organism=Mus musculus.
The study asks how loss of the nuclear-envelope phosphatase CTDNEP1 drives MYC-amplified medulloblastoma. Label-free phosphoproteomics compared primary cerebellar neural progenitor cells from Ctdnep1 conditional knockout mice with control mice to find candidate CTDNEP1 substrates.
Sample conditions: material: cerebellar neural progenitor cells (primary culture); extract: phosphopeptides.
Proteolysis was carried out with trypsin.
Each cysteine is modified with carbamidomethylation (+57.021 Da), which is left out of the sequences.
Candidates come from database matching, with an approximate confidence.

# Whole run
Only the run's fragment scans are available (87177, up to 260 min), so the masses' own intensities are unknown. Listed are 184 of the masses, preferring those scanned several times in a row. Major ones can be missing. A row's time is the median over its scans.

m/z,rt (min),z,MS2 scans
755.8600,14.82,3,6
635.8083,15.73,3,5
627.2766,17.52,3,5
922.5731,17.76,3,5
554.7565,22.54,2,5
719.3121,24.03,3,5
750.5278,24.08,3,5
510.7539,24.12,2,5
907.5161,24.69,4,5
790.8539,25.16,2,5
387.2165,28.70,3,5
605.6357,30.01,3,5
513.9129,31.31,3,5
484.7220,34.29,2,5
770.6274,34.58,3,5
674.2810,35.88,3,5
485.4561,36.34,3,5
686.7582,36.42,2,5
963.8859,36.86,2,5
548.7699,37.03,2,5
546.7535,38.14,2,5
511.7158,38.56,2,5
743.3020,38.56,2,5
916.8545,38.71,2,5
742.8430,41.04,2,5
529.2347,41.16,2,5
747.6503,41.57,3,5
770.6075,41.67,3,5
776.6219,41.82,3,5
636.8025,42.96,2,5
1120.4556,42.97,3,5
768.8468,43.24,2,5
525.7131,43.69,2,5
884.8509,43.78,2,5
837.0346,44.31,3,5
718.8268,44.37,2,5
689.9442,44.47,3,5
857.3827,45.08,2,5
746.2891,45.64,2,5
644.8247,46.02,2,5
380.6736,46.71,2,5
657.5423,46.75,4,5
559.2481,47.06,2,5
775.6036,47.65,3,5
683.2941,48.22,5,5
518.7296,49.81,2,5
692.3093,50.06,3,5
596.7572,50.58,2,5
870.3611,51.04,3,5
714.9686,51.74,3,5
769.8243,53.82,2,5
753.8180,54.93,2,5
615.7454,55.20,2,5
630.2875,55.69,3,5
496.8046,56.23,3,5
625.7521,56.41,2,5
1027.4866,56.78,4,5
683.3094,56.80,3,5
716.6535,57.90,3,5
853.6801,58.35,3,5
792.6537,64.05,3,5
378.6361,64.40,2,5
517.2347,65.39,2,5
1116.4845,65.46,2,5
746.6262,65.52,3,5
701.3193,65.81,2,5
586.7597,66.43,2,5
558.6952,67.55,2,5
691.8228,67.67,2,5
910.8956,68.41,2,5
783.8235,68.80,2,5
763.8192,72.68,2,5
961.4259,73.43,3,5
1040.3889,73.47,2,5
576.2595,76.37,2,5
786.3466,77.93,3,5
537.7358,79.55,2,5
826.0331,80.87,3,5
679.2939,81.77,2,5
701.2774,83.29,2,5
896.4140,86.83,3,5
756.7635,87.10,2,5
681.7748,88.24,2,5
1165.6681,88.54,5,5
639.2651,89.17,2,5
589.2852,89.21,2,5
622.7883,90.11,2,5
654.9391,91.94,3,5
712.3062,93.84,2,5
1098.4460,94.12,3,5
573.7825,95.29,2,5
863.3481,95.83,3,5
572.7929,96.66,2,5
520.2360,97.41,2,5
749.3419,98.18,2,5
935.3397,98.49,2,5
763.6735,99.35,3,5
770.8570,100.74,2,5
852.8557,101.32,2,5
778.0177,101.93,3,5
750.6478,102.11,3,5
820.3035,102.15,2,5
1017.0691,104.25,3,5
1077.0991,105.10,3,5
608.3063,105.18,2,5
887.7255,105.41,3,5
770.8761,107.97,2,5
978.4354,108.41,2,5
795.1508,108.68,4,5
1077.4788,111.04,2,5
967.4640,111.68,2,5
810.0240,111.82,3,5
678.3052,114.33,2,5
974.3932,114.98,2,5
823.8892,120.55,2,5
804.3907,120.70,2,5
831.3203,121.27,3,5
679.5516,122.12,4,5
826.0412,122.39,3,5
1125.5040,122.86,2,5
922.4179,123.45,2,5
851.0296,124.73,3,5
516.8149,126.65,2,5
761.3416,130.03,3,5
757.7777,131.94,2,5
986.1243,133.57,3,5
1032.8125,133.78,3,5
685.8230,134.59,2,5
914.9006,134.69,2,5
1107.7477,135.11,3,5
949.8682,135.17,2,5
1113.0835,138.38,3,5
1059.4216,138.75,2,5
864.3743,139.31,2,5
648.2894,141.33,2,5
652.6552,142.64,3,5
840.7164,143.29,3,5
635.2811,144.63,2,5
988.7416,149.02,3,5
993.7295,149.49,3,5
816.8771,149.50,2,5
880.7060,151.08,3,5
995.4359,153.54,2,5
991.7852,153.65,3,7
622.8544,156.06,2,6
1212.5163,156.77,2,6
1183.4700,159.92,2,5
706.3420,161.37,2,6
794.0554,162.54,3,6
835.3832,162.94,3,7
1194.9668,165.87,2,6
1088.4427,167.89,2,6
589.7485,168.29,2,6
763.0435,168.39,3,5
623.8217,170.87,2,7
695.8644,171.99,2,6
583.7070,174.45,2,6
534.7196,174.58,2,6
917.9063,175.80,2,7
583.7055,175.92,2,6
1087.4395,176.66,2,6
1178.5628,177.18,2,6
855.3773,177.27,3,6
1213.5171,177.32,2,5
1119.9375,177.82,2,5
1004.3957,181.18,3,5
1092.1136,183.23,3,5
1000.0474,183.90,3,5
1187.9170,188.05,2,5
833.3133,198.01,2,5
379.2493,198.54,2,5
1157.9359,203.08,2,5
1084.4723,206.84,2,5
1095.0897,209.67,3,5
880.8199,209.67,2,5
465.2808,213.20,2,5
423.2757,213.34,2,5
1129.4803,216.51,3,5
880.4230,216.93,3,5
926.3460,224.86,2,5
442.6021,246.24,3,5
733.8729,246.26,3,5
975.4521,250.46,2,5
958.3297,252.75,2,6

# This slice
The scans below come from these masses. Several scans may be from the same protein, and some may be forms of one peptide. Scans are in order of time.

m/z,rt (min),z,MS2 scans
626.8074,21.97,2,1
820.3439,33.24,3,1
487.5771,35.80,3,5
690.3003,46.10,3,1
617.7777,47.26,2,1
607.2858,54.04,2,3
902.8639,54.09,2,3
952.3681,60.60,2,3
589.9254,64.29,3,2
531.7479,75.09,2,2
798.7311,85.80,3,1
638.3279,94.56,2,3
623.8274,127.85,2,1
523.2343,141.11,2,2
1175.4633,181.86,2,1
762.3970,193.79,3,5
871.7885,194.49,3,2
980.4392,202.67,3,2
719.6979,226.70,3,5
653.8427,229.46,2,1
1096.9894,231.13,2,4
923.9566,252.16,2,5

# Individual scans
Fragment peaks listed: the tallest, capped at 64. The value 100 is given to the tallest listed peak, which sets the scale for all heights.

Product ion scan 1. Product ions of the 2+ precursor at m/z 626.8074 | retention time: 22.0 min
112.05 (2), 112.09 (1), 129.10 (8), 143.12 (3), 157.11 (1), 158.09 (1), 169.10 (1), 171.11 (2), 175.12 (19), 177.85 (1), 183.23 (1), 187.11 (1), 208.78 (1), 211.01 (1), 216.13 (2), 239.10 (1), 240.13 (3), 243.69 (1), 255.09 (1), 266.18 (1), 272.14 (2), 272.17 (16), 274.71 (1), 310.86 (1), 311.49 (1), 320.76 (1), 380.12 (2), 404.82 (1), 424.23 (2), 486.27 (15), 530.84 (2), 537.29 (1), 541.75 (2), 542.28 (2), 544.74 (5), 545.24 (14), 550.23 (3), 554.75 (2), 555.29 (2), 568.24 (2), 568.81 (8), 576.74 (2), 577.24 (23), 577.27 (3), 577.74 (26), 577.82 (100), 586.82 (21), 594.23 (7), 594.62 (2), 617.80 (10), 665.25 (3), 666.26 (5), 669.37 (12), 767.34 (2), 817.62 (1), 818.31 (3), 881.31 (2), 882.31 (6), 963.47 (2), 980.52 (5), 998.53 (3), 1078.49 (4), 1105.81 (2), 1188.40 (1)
Candidate sequences:
  VASVSRS[+79.9663]PVDR, probability 90%
Identified fragments: 112.09 immonium R-NH3; 143.12 a2; 157.11 y1-H2O; 158.09 y1-NH3; 169.10 int(SV-H2O); 171.11 b2; 175.12 y1; 187.11 int(SV); 240.13 b3-H2O; 272.14 y2-H2O; 486.27 y4; 541.75 y9++; 555.29 y5-H3PO4; 577.27 y10++; 577.82 prec-H3PO4++; 617.80 prec-H2O++; 669.37 b7-H3PO4; 767.34 b7; 963.47 b9; 980.52 b10-H3PO4; 1078.49 b10

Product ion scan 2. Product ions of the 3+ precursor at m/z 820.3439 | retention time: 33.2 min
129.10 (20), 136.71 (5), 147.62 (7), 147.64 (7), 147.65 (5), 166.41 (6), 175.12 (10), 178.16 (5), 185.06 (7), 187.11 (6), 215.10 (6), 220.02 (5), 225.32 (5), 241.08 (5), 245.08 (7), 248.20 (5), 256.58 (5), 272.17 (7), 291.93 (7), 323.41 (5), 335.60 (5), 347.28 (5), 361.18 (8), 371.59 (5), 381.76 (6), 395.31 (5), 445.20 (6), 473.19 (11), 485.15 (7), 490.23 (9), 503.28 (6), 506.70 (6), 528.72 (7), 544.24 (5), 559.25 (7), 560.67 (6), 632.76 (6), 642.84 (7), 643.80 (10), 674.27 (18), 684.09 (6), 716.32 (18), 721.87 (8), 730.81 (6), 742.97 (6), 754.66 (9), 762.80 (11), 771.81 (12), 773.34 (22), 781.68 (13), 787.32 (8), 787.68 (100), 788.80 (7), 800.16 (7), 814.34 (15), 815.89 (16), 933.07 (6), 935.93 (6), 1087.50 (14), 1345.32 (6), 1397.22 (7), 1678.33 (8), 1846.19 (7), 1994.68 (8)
Candidate sequences:
  VDEEEEKTDAQEGKVDS[+79.9663]EGER, probability 99%
Identified fragments: 175.12 y1; 187.11 a2; 215.10 b2; 245.08 int(DE); 361.18 y3; 445.20 a4; 473.19 b4; 490.23 y4; 528.72 y9++; 559.25 y5-H3PO4; 643.80 y12-H3PO4++; 674.27 y6-H3PO4; 730.81 b13++; 773.34 y7-H3PO4; 787.32 y20+++; 787.68 prec-H3PO4+++; 814.34 prec-H2O+++; 815.89 y15-H3PO4++; 1087.50 y10-H3PO4

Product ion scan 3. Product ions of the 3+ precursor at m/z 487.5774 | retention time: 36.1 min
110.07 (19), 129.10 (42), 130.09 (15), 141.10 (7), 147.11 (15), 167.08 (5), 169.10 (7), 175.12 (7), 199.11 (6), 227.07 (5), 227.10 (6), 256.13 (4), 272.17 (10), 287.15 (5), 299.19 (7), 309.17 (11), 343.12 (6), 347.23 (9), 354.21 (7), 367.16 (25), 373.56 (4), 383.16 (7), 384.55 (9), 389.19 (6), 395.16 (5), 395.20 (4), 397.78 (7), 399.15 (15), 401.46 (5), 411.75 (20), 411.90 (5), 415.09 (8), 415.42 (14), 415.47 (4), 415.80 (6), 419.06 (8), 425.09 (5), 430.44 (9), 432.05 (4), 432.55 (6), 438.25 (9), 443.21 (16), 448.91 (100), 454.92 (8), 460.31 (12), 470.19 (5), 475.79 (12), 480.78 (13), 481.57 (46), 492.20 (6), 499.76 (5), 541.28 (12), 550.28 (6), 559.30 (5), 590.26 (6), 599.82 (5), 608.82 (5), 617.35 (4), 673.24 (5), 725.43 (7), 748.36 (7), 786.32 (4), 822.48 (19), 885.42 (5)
Candidate sequences:
  EDS[+79.9663]VKPGAHLTVK, probability 99%
Identified fragments: 110.07 immonium H; 129.10 y1-H2O; 130.09 y1-NH3; 147.11 y1; 227.07 b2-H2O; 299.19 y5++; 347.23 y3; 354.21 y7-H2O++; 411.75 y8++; 454.92 prec-H3PO4+++; 460.31 y4; 475.79 y9++; 481.57 prec-H2O+++; 492.20 b9-H2O++; 599.82 y11-H2O++; 608.82 y11++; 617.35 y12-H3PO4++; 725.43 y7; 822.48 y8

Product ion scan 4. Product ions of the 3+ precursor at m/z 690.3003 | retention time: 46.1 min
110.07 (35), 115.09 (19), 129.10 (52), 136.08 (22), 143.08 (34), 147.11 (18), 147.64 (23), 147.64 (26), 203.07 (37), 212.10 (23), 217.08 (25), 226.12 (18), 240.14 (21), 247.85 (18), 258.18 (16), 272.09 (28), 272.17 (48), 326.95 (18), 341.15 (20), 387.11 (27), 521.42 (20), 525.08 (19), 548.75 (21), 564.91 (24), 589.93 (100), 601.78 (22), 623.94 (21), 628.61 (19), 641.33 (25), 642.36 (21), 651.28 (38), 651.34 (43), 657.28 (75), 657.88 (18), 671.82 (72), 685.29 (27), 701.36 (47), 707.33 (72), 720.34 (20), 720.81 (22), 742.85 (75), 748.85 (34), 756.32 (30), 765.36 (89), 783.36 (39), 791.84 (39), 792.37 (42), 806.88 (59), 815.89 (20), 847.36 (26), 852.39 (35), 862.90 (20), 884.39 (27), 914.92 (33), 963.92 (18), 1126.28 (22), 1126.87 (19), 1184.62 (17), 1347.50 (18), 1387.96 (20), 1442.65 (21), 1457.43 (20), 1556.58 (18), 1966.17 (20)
Candidate sequences:
  AASEQAAANSNSRDS[+79.9663]WAPR, probability 60%
  AASEQAAANSNS[+79.9663]RDSWAPR, probability 15%
  AASEQAAANS[+79.9663]NSRDSWAPR, probability 15%
Localization is not certain.
Identified fragments, taking the likeliest candidate: 115.09 a2; 143.08 b2; 212.10 b3-H2O; 272.17 y2; 341.15 b4-H2O; 671.82 y12-H3PO4++; 685.29 y11++; 707.33 y13-H3PO4++; 720.81 y12++; 742.85 y14-H3PO4++; 756.32 y13++; 791.84 y14++; 806.88 y15-H3PO4++; 847.36 y15-NH3++; 914.92 y17-H3PO4++; 963.92 y17++

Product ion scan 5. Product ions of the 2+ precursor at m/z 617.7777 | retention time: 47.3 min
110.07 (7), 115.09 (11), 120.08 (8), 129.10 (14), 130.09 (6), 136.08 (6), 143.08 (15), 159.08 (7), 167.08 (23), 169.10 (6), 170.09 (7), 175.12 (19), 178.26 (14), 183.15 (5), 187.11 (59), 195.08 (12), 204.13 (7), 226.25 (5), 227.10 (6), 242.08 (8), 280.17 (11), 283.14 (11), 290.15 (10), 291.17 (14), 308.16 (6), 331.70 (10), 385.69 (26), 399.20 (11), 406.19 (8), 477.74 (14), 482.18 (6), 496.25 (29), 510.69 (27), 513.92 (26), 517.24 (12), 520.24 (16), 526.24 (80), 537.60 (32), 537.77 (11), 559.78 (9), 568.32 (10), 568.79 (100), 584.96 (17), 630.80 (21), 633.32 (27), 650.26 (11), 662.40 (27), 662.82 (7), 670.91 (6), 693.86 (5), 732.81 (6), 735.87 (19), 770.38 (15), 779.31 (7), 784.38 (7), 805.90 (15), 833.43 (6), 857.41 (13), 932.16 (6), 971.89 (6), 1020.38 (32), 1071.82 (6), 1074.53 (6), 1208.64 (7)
Candidate sequences:
  LS[+79.9663]PSHLTEDR, probability 99%
Identified fragments: 110.07 immonium H; 175.12 y1; 280.17 b3-H3PO4; 290.15 y2; 308.16 y5-H2O++; 385.69 y6++; 477.74 y8++; 520.24 y4; 568.79 prec-H3PO4++; 633.32 y5; 770.38 y6; 857.41 y7

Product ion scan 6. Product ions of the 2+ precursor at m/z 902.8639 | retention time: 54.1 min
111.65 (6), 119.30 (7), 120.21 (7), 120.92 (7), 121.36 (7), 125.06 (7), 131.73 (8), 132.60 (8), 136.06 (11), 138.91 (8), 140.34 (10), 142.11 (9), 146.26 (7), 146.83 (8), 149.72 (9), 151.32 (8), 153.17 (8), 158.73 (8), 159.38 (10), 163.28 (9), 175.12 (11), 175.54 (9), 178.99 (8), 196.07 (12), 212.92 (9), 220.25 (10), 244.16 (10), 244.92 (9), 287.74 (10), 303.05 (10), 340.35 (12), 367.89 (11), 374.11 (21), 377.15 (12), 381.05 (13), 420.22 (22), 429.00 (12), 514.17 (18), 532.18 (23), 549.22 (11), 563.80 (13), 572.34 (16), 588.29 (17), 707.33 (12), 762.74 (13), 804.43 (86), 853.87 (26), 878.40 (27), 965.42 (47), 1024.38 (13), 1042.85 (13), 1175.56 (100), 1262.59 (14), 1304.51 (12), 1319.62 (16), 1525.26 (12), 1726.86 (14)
Candidate sequences:
  S[+79.9663]ASCGSPLSGNTGEGTSR, probability 55%
  SAS[+79.9663]CGSPLSGNTGEGTSR, probability 35%
Localization is not certain.
Identified fragments, taking the likeliest candidate: 175.12 y1; 420.22 y4; 532.18 b6-H3PO4; 588.29 y12++; 707.33 y7; 853.87 prec-H3PO4++; 878.40 y9; 965.42 y10; 1175.56 y12; 1262.59 y13; 1319.62 y14

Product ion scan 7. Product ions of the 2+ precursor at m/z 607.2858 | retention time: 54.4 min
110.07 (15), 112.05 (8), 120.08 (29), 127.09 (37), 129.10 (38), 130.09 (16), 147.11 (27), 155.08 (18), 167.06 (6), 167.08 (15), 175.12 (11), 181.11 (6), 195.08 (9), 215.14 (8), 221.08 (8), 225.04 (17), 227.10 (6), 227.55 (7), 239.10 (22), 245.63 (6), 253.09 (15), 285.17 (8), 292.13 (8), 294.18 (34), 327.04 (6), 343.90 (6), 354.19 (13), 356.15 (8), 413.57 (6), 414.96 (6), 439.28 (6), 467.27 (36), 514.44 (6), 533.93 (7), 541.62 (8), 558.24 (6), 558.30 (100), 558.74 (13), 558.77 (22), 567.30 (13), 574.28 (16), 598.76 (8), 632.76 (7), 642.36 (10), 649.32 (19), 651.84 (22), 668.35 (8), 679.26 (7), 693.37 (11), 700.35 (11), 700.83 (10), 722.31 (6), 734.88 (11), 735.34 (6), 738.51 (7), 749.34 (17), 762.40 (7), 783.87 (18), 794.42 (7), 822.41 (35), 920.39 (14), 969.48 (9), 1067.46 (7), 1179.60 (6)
Candidate sequences:
  RQS[+79.9663]IPEEFK, probability 99%
Identified fragments: 120.08 immonium F; 129.10 y1-H2O; 130.09 y1-NH3; 147.11 y1; 227.10 int(PE); 285.17 b2; 294.18 y2; 354.19 b3-H3PO4; 356.15 int(PEE); 467.27 b4-H3PO4; 558.30 prec-H3PO4++; 649.32 y5; 693.37 b6-H3PO4; 762.40 y6; 822.41 b7-H3PO4; 920.39 b7; 969.48 b8-H3PO4; 1067.46 b8

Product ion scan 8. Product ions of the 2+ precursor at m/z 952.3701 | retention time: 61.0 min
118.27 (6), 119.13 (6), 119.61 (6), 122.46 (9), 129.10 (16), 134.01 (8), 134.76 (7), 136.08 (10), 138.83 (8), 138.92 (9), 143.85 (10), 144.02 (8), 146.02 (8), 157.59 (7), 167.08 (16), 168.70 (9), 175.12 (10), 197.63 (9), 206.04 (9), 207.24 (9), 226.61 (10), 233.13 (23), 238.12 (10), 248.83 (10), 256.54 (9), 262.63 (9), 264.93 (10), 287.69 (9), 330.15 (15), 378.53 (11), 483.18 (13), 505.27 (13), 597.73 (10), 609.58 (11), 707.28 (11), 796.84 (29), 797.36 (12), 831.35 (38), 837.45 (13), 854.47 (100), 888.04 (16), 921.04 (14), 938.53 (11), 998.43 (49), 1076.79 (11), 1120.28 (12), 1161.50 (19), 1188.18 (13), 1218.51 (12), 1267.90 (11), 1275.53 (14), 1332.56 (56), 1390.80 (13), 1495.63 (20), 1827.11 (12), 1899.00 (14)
Candidate sequences:
  SGS[+79.9663]PYGGGYGSGGGSGGYGSR, probability 85%
  S[+79.9663]GSPYGGGYGSGGGSGGYGSR, probability 10%
Localization is not certain.
Identified fragments, taking the likeliest candidate: 136.08 immonium Y; 175.12 y1; 796.84 y18++; 797.36 y9; 831.35 y19-H3PO4++; 998.43 y12; 1161.50 y13; 1218.51 y14; 1275.53 y15; 1332.56 y16; 1495.63 y17

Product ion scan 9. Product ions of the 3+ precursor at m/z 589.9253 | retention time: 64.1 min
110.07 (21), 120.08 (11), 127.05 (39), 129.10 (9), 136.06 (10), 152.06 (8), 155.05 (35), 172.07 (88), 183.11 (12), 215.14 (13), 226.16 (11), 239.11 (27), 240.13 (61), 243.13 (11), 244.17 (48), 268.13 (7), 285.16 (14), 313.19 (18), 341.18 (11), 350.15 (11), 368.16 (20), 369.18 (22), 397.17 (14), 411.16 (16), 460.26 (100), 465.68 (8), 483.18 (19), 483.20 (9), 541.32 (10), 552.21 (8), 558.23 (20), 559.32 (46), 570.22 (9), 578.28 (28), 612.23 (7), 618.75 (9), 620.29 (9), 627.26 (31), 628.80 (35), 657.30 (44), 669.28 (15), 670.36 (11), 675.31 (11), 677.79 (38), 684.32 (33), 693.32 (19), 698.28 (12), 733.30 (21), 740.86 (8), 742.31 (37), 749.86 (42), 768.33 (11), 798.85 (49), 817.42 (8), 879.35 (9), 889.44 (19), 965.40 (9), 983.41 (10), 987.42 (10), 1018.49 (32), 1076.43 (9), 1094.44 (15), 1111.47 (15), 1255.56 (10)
Candidate sequences:
  GNLETHEDSQVFS[+79.9663]PK, probability 99%
Identified fragments: 110.07 immonium H; 120.08 immonium F; 129.10 y1-H2O; 155.05 b2-NH3; 172.07 b2; 215.14 int(LE-CO); 226.16 y2-H2O; 239.11 int(TH); 243.13 int(LE); 244.17 y2; 268.13 b3-NH3; 285.16 b3; 313.19 y3-H3PO4; 350.15 int(ETH-H2O); 368.16 int(ETH); 397.17 b4-NH3; 411.16 y3; 460.26 y4-H3PO4; 483.18 int(THED); 483.20 b9-H2O++; 558.23 y4; 559.32 y5-H3PO4; 578.28 y10-H3PO4++; 618.75 y10-NH3++; 627.26 y10++; 628.80 y11-H3PO4++; 657.30 y5; 669.28 y11-NH3++; 677.79 y11++; 693.32 y12-H3PO4++; 733.30 y12-H2O++; 742.31 y12++; 749.86 y13-H3PO4++; 768.33 y6-NH3; 798.85 y13++; 879.35 b8-NH3; 889.44 y8-H3PO4; 965.40 b9-H2O; 983.41 b9; 987.42 y8; 1018.49 y9-H3PO4; 1094.44 b10-NH3; 1111.47 b10

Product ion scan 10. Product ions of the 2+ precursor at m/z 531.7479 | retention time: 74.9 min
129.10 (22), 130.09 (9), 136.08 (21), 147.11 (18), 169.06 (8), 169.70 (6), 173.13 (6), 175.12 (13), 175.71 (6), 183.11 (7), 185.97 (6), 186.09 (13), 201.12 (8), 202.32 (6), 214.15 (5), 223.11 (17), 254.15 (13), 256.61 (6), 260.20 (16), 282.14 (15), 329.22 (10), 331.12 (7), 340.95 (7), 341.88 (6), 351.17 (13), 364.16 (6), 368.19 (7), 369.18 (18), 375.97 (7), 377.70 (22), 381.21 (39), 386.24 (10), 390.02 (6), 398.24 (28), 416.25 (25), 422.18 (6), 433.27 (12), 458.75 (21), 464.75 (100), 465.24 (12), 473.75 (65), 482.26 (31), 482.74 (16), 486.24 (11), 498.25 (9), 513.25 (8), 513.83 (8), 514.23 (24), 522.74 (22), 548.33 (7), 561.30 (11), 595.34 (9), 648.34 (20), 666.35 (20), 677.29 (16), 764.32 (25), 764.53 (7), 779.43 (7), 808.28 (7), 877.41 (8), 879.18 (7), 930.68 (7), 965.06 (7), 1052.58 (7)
Candidate sequences:
  QGLSYSS[+79.9663]LK, probability 90%
  QGLSYS[+79.9663]SLK, probability 10%
Localization is not certain.
Identified fragments, taking the likeliest candidate: 129.10 y1-H2O; 130.09 y1-NH3; 136.08 immonium Y; 147.11 y1; 169.06 b2-NH3; 186.09 b2; 260.20 y2; 282.14 b3-NH3; 329.22 y3-H3PO4; 368.19 b4-H2O; 369.18 b4-NH3; 416.25 y4-H3PO4; 514.23 y4; 522.74 prec-H2O++; 666.35 y6-H3PO4; 677.29 y5; 764.32 y6; 779.43 y7-H3PO4; 877.41 y7

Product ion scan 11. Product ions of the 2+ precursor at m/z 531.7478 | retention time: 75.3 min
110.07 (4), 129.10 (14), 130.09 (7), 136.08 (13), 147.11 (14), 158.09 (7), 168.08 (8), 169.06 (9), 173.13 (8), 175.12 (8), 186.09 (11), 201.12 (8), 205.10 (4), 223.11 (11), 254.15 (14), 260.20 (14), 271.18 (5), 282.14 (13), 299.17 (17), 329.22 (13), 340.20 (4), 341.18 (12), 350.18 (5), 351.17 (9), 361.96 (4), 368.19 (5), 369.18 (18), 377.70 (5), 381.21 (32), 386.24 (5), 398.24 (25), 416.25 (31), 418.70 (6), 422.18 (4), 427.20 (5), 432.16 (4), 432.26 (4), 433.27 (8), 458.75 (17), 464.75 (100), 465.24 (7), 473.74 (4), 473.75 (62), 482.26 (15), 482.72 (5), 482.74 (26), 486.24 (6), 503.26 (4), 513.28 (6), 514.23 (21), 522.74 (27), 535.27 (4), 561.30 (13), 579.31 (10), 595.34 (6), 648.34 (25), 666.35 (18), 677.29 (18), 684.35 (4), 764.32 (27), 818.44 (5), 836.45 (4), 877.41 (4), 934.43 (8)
The same precursor as scan 10 and at about the same time. Shared peaks include that scan's b2, y1, y2, y4, y5, y6 and y7.
Candidate sequences:
  QGLSYSS[+79.9663]LK, probability 98%
Identified fragments: 129.10 y1-H2O; 130.09 y1-NH3; 136.08 immonium Y; 147.11 y1; 158.09 a2; 168.08 b2-H2O; 169.06 b2-NH3; 186.09 b2; 260.20 y2; 271.18 a3; 282.14 b3-NH3; 299.17 b3; 329.22 y3-H3PO4; 368.19 b4-H2O; 369.18 b4-NH3; 416.25 y4-H3PO4; 427.20 y3; 514.23 y4; 522.74 prec-H2O++; 579.31 y5-H3PO4; 666.35 y6-H3PO4; 677.29 y5; 764.32 y6; 836.45 y8-H3PO4; 877.41 y7; 934.43 y8

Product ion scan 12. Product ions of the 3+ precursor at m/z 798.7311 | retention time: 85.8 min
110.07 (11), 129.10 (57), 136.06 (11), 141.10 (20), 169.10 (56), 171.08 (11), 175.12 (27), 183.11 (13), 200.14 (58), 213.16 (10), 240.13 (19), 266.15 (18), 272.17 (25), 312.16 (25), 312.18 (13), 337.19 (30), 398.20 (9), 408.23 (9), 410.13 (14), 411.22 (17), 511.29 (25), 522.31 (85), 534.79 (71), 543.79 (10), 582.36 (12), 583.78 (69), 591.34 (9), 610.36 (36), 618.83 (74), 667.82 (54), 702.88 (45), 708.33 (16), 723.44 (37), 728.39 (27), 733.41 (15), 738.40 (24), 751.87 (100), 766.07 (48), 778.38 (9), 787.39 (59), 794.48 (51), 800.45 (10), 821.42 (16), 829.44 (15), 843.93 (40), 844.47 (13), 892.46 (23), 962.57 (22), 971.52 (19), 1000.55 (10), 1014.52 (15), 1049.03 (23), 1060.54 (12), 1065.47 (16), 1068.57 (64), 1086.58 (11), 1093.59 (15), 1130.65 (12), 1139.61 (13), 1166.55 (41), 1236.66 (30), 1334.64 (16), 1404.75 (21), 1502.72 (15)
Candidate sequences:
  AKS[+79.9663]ELVLAPAPAPAATHS[+79.9663]PLHR, probability 98%
Identified fragments: 110.07 immonium H; 141.10 int(AP-CO); 169.10 int(AP); 175.12 y1; 183.11 b2-NH3; 200.14 b2; 213.16 int(LV); 240.13 int(APA); 266.15 int(PAP); 312.18 y2; 337.19 int(APAP); 398.20 b4-H3PO4; 408.23 int(PAPAA); 410.13 int(S[+79.9663]EL); 511.29 b5-H3PO4; 522.31 y4; 534.79 y10-H3PO4++; 583.78 y10++; 591.34 y5-H3PO4; 610.36 b6-H3PO4; 618.83 y12-H3PO4++; 667.82 y12++; 702.88 y14-H3PO4++; 708.33 b6; 723.44 b7-H3PO4; 728.39 y6-H3PO4; 738.40 y15-H3PO4++; 751.87 y14++; 766.07 prec-H3PO4+++; 778.38 y15-H2O++; 787.39 y15++; 794.48 b8-H3PO4; 821.42 b7; 829.44 y7-H3PO4; 843.93 y16++; 844.47 y17-H3PO4++; 892.46 b8; 962.57 b10-H3PO4; 971.52 y9-H3PO4; 1014.52 y19++; 1049.03 y20-H3PO4++; 1060.54 b10; 1068.57 y10-H3PO4; 1130.65 b12-H3PO4; 1139.61 y11-H3PO4; 1166.55 y10; 1236.66 y12-H3PO4; 1334.64 y12; 1404.75 y14-H3PO4; 1502.72 y14

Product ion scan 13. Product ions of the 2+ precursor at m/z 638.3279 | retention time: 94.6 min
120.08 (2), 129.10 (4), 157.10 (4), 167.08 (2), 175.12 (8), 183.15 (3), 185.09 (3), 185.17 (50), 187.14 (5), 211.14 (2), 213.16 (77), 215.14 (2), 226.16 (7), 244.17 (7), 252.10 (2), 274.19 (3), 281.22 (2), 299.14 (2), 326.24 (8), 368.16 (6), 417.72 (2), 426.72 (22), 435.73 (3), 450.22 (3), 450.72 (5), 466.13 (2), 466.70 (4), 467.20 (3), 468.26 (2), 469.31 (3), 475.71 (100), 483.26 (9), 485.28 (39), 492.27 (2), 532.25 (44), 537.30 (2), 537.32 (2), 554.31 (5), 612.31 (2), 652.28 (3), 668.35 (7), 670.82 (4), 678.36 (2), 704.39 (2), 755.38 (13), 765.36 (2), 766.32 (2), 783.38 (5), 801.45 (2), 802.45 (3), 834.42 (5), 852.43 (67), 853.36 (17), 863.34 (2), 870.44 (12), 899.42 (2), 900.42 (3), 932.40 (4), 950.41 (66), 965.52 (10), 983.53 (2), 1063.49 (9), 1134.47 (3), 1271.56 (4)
Candidate sequences:
  LVLPSNS[+79.9663]PNVR, probability 99%
Identified fragments: 157.10 int(PS-CO); 167.08 int(PS-H2O); 175.12 y1; 183.15 int(LP-CO); 185.09 int(PS); 185.17 a2; 211.14 int(LP); 213.16 b2; 274.19 y2; 299.14 int(PSN); 326.24 b3; 426.72 y8-H3PO4++; 466.13 int(PSNS[+79.9663]); 466.70 y8-H2O++; 467.20 y8-NH3++; 468.26 y4-NH3; 475.71 y8++; 483.26 y9-H3PO4++; 485.28 y4; 532.25 y9++; 554.31 y5-H3PO4; 652.28 y5; 668.35 y6-H3PO4; 755.38 y7-H3PO4; 766.32 y6; 852.43 y8-H3PO4; 853.36 y7; 932.40 y8-H2O; 950.41 y8; 965.52 y9-H3PO4; 1063.49 y9

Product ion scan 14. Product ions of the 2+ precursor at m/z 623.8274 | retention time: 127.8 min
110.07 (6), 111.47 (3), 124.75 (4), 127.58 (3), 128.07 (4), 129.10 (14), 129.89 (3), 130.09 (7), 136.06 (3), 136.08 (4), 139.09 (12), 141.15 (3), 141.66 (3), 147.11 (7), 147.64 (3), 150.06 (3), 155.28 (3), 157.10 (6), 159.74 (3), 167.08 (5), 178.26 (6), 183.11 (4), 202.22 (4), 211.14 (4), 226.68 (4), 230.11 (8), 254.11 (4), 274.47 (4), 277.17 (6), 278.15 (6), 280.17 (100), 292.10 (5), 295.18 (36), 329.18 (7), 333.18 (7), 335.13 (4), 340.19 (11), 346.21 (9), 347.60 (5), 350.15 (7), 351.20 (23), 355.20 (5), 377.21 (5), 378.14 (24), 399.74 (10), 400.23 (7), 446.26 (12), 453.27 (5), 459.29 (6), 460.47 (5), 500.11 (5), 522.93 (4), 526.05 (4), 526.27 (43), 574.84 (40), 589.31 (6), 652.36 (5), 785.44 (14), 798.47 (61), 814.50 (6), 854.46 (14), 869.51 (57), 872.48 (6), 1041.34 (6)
Candidate sequences:
  S[+79.9663]PLAPELIQAK, probability 99%
Identified fragments: 129.10 y1-H2O; 130.09 y1-NH3; 147.11 y1; 167.08 b2-H3PO4; 211.14 int(PL); 280.17 b3-H3PO4; 329.18 y3-NH3; 340.19 int(PEL); 346.21 y3; 350.15 a3; 351.20 b4-H3PO4; 378.14 b3; 399.74 y7++; 453.27 int(PELI); 459.29 y4; 574.84 prec-H3PO4++; 652.36 int(PELIQA); 798.47 y7; 869.51 y8

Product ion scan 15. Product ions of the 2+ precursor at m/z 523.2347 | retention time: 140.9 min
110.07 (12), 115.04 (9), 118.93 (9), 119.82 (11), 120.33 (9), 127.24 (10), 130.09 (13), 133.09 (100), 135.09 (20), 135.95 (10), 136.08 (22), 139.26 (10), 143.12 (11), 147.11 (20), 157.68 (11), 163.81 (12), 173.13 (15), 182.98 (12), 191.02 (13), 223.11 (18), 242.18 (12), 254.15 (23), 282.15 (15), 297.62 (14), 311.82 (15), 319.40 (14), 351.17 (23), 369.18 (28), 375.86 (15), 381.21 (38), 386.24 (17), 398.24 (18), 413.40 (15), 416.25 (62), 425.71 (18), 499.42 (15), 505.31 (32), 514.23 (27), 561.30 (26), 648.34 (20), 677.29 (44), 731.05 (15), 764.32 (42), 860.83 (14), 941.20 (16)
Compared with scan 11, the neutral mass is about 17.03 Da lighter. Shared peaks include that scan's y1, y4, y5 and y6. Moved by the same mass: that scan's b3 to 282.15.
Candidate sequences:
  [-17.0265]-QGLSYSS[+79.9663]LK, probability 65%
  [-17.0265]-QGLSYS[+79.9663]SLK, probability 25%
  [-17.0265]-QGLSY[+79.9663]SSLK, probability 5%
Localization is not certain.
Identified fragments, taking the likeliest candidate: 130.09 y1-NH3; 136.08 immonium Y; 147.11 y1; 254.15 a3; 282.15 b3; 351.17 b4-H2O; 369.18 b4; 416.25 y4-H3PO4; 514.23 y4; 677.29 y5; 764.32 y6

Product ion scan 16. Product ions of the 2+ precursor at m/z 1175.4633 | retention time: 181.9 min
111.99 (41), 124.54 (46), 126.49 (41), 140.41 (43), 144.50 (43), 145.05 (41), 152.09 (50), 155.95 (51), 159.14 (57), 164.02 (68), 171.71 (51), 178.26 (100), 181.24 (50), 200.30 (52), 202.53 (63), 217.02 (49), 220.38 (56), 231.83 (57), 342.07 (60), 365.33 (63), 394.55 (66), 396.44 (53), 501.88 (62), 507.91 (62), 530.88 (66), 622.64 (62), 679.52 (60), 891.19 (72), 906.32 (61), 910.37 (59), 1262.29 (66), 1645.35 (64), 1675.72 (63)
Candidate sequences: unassigned

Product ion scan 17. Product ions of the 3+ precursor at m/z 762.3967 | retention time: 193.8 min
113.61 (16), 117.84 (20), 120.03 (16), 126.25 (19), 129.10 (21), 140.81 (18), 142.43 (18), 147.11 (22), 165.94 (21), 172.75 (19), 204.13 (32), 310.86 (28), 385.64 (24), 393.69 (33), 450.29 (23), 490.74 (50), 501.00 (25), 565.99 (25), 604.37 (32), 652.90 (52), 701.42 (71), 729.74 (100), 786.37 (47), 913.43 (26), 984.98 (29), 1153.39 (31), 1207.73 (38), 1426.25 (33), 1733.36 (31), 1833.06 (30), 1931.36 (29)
Candidate sequences:
  KGPRT[+79.9663]PS[+79.9663]PPPPILEDIILGK, probability 90%
Identified fragments: 129.10 y1-H2O; 147.11 y1; 204.13 y2; 393.69 b7-H3PO4++; 490.74 b9-H3PO4++; 604.37 y11++; 652.90 y12++; 701.42 y13++; 729.74 prec-H3PO4+++; 786.37 b7-H3PO4; 984.98 b17++; 1207.73 y11

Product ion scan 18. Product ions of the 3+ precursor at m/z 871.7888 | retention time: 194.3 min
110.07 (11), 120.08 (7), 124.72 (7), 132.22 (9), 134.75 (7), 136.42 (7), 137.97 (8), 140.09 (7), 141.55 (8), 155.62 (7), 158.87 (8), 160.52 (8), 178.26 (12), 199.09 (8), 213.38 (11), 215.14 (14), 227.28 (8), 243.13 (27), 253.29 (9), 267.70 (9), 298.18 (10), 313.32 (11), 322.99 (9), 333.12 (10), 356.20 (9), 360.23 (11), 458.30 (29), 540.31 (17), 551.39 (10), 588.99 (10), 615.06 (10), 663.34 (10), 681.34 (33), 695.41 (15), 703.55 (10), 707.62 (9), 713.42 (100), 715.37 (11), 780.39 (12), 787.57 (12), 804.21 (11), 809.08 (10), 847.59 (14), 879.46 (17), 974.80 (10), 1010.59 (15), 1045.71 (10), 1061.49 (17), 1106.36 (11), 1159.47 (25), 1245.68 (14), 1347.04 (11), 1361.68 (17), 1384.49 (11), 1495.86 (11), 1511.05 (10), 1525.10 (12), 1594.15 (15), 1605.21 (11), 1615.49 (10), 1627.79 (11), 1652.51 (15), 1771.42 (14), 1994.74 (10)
Candidate sequences:
  IEIPVTPTSQSVPSS[+79.9663]PSIPGTPTLK, probability 85%
  other, probability 15%
Identified fragments: 215.14 a2; 243.13 b2; 298.18 int(PVT); 458.30 y4; 540.31 y11-H3PO4++; 681.34 y13++; 695.41 y7-H2O; 713.42 y7; 1010.59 y10; 1361.68 y13

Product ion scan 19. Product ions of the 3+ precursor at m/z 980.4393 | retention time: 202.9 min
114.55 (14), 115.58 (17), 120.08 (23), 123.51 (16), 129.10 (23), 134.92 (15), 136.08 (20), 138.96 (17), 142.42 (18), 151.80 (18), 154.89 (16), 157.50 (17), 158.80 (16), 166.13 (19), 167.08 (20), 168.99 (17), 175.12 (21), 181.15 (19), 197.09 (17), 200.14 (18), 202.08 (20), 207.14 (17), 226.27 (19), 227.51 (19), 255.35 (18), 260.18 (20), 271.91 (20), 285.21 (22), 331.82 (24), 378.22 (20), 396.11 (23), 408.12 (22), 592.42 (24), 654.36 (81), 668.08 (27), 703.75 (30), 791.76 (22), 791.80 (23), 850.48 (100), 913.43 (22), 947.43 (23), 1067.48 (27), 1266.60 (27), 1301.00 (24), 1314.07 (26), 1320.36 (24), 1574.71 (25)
Candidate sequences: unassigned

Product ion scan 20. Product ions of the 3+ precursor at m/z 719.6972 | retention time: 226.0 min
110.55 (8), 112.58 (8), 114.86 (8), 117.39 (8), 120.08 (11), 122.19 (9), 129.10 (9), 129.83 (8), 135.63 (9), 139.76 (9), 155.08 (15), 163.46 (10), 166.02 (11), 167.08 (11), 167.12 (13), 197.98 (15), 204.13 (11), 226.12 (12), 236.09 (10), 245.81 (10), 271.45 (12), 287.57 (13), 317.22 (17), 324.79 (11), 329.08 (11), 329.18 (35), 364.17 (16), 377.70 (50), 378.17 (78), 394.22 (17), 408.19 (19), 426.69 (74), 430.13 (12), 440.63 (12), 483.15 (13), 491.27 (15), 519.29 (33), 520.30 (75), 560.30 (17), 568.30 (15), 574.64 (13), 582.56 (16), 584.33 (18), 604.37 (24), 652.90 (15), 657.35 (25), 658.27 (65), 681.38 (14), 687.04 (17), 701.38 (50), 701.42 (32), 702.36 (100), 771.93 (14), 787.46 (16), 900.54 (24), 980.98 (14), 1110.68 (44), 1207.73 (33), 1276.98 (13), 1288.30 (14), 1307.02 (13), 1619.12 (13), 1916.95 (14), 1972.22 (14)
Compared with scan 17, this peptide measures about 128.10 Da lighter. Shared peaks include that scan's y2, y11, y11++, y12++ and y13++.
Candidate sequences:
  GPRT[+79.9663]PS[+79.9663]PPPPILEDIILGK, probability 99%
Identified fragments: 129.10 y1-H2O; 155.08 b2; 204.13 y2; 317.22 y3; 378.17 b7-H3PO4++; 394.22 b4-H3PO4; 426.69 b8-H3PO4++; 491.27 b5-H3PO4; 568.30 int(PILED); 604.37 y11++; 652.90 y12++; 658.27 b6-H3PO4; 681.38 int(PILEDI); 687.04 prec-H3PO4+++; 701.42 y13++; 787.46 y7; 900.54 y8; 1110.68 y10; 1207.73 y11

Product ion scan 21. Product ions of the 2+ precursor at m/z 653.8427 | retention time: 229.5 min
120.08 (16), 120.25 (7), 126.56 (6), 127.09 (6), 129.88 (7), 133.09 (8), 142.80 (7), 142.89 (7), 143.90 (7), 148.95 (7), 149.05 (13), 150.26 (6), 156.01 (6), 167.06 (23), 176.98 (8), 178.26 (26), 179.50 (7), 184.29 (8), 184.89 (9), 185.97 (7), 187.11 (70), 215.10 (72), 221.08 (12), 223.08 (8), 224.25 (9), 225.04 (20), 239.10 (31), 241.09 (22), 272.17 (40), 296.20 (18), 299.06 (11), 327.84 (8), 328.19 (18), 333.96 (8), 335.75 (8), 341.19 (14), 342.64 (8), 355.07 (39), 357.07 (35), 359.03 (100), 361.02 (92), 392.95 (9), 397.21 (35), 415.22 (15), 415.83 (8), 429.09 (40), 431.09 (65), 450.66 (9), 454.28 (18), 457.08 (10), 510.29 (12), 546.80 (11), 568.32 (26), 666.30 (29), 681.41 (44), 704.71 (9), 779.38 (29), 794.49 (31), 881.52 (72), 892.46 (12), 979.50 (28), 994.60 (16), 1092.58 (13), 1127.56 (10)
Candidate sequences:
  DVLSLLNLS[+79.9663]PR, probability 99%
Identified fragments: 187.11 a2; 215.10 b2; 272.17 y2; 328.19 b3; 341.19 y3-H3PO4; 397.21 b4-H2O; 415.22 b4; 454.28 y4-H3PO4; 510.29 b5-H2O; 546.80 y9++; 568.32 y5-H3PO4; 666.30 y5; 681.41 y6-H3PO4; 779.38 y6; 794.49 y7-H3PO4; 881.52 y8-H3PO4; 892.46 y7; 979.50 y8; 994.60 y9-H3PO4; 1092.58 y9

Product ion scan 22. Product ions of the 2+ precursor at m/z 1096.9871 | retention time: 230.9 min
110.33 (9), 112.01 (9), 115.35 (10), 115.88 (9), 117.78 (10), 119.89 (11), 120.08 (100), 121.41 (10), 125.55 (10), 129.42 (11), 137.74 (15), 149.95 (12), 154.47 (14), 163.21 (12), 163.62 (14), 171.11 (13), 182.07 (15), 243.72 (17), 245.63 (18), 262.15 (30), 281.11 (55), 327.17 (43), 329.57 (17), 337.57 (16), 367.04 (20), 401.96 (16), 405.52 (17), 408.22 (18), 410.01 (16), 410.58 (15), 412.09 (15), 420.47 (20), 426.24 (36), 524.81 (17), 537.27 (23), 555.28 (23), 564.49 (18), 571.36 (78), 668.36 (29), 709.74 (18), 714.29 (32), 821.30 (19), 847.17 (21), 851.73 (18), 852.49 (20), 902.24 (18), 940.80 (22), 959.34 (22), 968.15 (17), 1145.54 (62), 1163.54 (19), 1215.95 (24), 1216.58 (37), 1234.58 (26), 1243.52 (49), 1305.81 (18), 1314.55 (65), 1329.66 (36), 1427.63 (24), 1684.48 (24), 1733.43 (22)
Candidate sequences:
  S[+79.9663]GSIVELLAGGGSSCS[+79.9663]PVLSR, probability 50%
  SGS[+79.9663]IVELLAGGGSSCS[+79.9663]PVLSR, probability 15%
  S[+79.9663]GSIVELLAGGGSS[+79.9663]CSPVLSR, probability 10%
  S[+79.9663]GSIVELLAGGGS[+79.9663]SCSPVLSR, probability 5%
  other, probability 20%
Localization is not certain.
Identified fragments, taking the likeliest candidate: 262.15 y2; 327.17 b4-H3PO4; 426.24 b5-H3PO4; 555.28 b6-H3PO4; 571.36 y5; 668.36 b7-H3PO4; 852.49 b9-H3PO4; 1145.54 y12-H3PO4; 1216.58 y13-H3PO4; 1243.52 y12; 1314.55 y13; 1329.66 y14-H3PO4; 1427.63 y14

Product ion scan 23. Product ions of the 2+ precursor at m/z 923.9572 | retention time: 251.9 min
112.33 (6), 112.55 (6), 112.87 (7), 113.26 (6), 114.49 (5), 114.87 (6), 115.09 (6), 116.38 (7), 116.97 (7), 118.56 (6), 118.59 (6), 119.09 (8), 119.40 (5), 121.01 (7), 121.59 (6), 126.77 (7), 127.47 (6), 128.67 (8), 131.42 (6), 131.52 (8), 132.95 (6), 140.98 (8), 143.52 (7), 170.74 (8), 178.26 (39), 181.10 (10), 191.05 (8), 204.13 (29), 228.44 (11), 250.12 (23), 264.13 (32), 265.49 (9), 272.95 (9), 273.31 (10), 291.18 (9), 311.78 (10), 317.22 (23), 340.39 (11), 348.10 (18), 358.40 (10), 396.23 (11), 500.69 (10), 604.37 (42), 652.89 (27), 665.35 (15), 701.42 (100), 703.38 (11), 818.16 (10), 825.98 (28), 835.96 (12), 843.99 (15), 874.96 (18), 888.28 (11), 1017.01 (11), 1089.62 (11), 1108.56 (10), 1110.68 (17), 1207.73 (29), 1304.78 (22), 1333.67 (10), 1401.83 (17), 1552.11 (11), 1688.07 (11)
Compared with scan 20, this peptide measures about 310.17 Da lighter. Shared peaks include scan 20's y2, y3, y10, y11, y11++, y12++ and y13++.
Candidate sequences:
  T[+79.9663]PS[+79.9663]PPPPILEDIILGK, probability 90%
Identified fragments: 181.10 b2-H3PO4; 204.13 y2; 317.22 y3; 348.10 b3-H3PO4; 604.37 y11++; 652.89 y12++; 665.35 int(PPILED); 701.42 y13++; 874.96 prec-H3PO4++; 1110.68 y10; 1207.73 y11; 1304.78 y12; 1401.83 y13

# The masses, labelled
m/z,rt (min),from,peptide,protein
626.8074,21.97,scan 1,VASVSRS[+79.9663]PVDR,Cenpc
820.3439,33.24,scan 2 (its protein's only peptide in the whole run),VDEEEEKTDAQEGKVDS[+79.9663]EGER,R3hcc1 (rests on one peptide)
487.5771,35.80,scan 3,EDS[+79.9663]VKPGAHLTVK,Hnrnpa3
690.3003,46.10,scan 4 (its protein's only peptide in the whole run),AASEQAAANSNSRDS[+79.9663]WAPR (site uncertain),Lmf2 (rests on one peptide)
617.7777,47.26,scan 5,LS[+79.9663]PSHLTEDR,Zc3h13
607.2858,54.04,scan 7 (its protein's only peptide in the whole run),RQS[+79.9663]IPEEFK,Grip1 (rests on one peptide)
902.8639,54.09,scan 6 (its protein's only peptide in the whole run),S[+79.9663]ASCGSPLSGNTGEGTSR (site uncertain),Rgl2 (rests on one peptide)
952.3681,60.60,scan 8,SGS[+79.9663]PYGGGYGSGGGSGGYGSR (site uncertain),Hnrnpa3
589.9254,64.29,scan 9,GNLETHEDSQVFS[+79.9663]PK,Zc3h13
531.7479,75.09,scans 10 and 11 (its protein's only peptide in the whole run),QGLSYSS[+79.9663]LK,Il1rap (rests on one peptide)
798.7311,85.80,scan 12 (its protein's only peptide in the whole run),AKS[+79.9663]ELVLAPAPAPAATHS[+79.9663]PLHR,Sphk2 (rests on one peptide)
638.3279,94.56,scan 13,LVLPSNS[+79.9663]PNVR,Cenpc
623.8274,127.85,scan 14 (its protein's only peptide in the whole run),S[+79.9663]PLAPELIQAK,Phf20l1 (rests on one peptide)
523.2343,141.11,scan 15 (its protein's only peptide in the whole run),[-17.0265]-QGLSYSS[+79.9663]LK (site uncertain),Il1rap (rests on one peptide)
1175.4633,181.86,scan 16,no label,-
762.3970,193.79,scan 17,KGPRT[+79.9663]PS[+79.9663]PPPPILEDIILGK,Zc3h13
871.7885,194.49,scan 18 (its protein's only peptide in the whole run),IEIPVTPTSQSVPSS[+79.9663]PSIPGTPTLK,Pcif1 (rests on one peptide)
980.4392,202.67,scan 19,no label,-
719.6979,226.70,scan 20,GPRT[+79.9663]PS[+79.9663]PPPPILEDIILGK,Zc3h13
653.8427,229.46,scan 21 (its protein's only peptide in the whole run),DVLSLLNLS[+79.9663]PR,Ttc28 (rests on one peptide)
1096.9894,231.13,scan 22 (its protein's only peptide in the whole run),S[+79.9663]GSIVELLAGGGSSCS[+79.9663]PVLSR (site uncertain),Htt (rests on one peptide)
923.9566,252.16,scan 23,T[+79.9663]PS[+79.9663]PPPPILEDIILGK,Zc3h13

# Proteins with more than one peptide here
- Scans 1 and 13: 2 peptides of Centromere protein C (Cenpc, P49452). These scans cover residues 152-162 and 693-703 of its 906 residues.
- Scans 3 and 8: 2 peptides of Heterogeneous nuclear ribonucleoprotein A3 (Hnrnpa3, Q8BG05). These scans cover residues 114-126 and 357-377 of its 379 residues.
- Scans 5, 9, 17, 20 and 23: 5 peptides of Zinc finger CCCH domain-containing protein 13 (Zc3h13, E9Q784). These scans cover residues 259-278, 952-961 and 1057-1071 of its 1729 residues.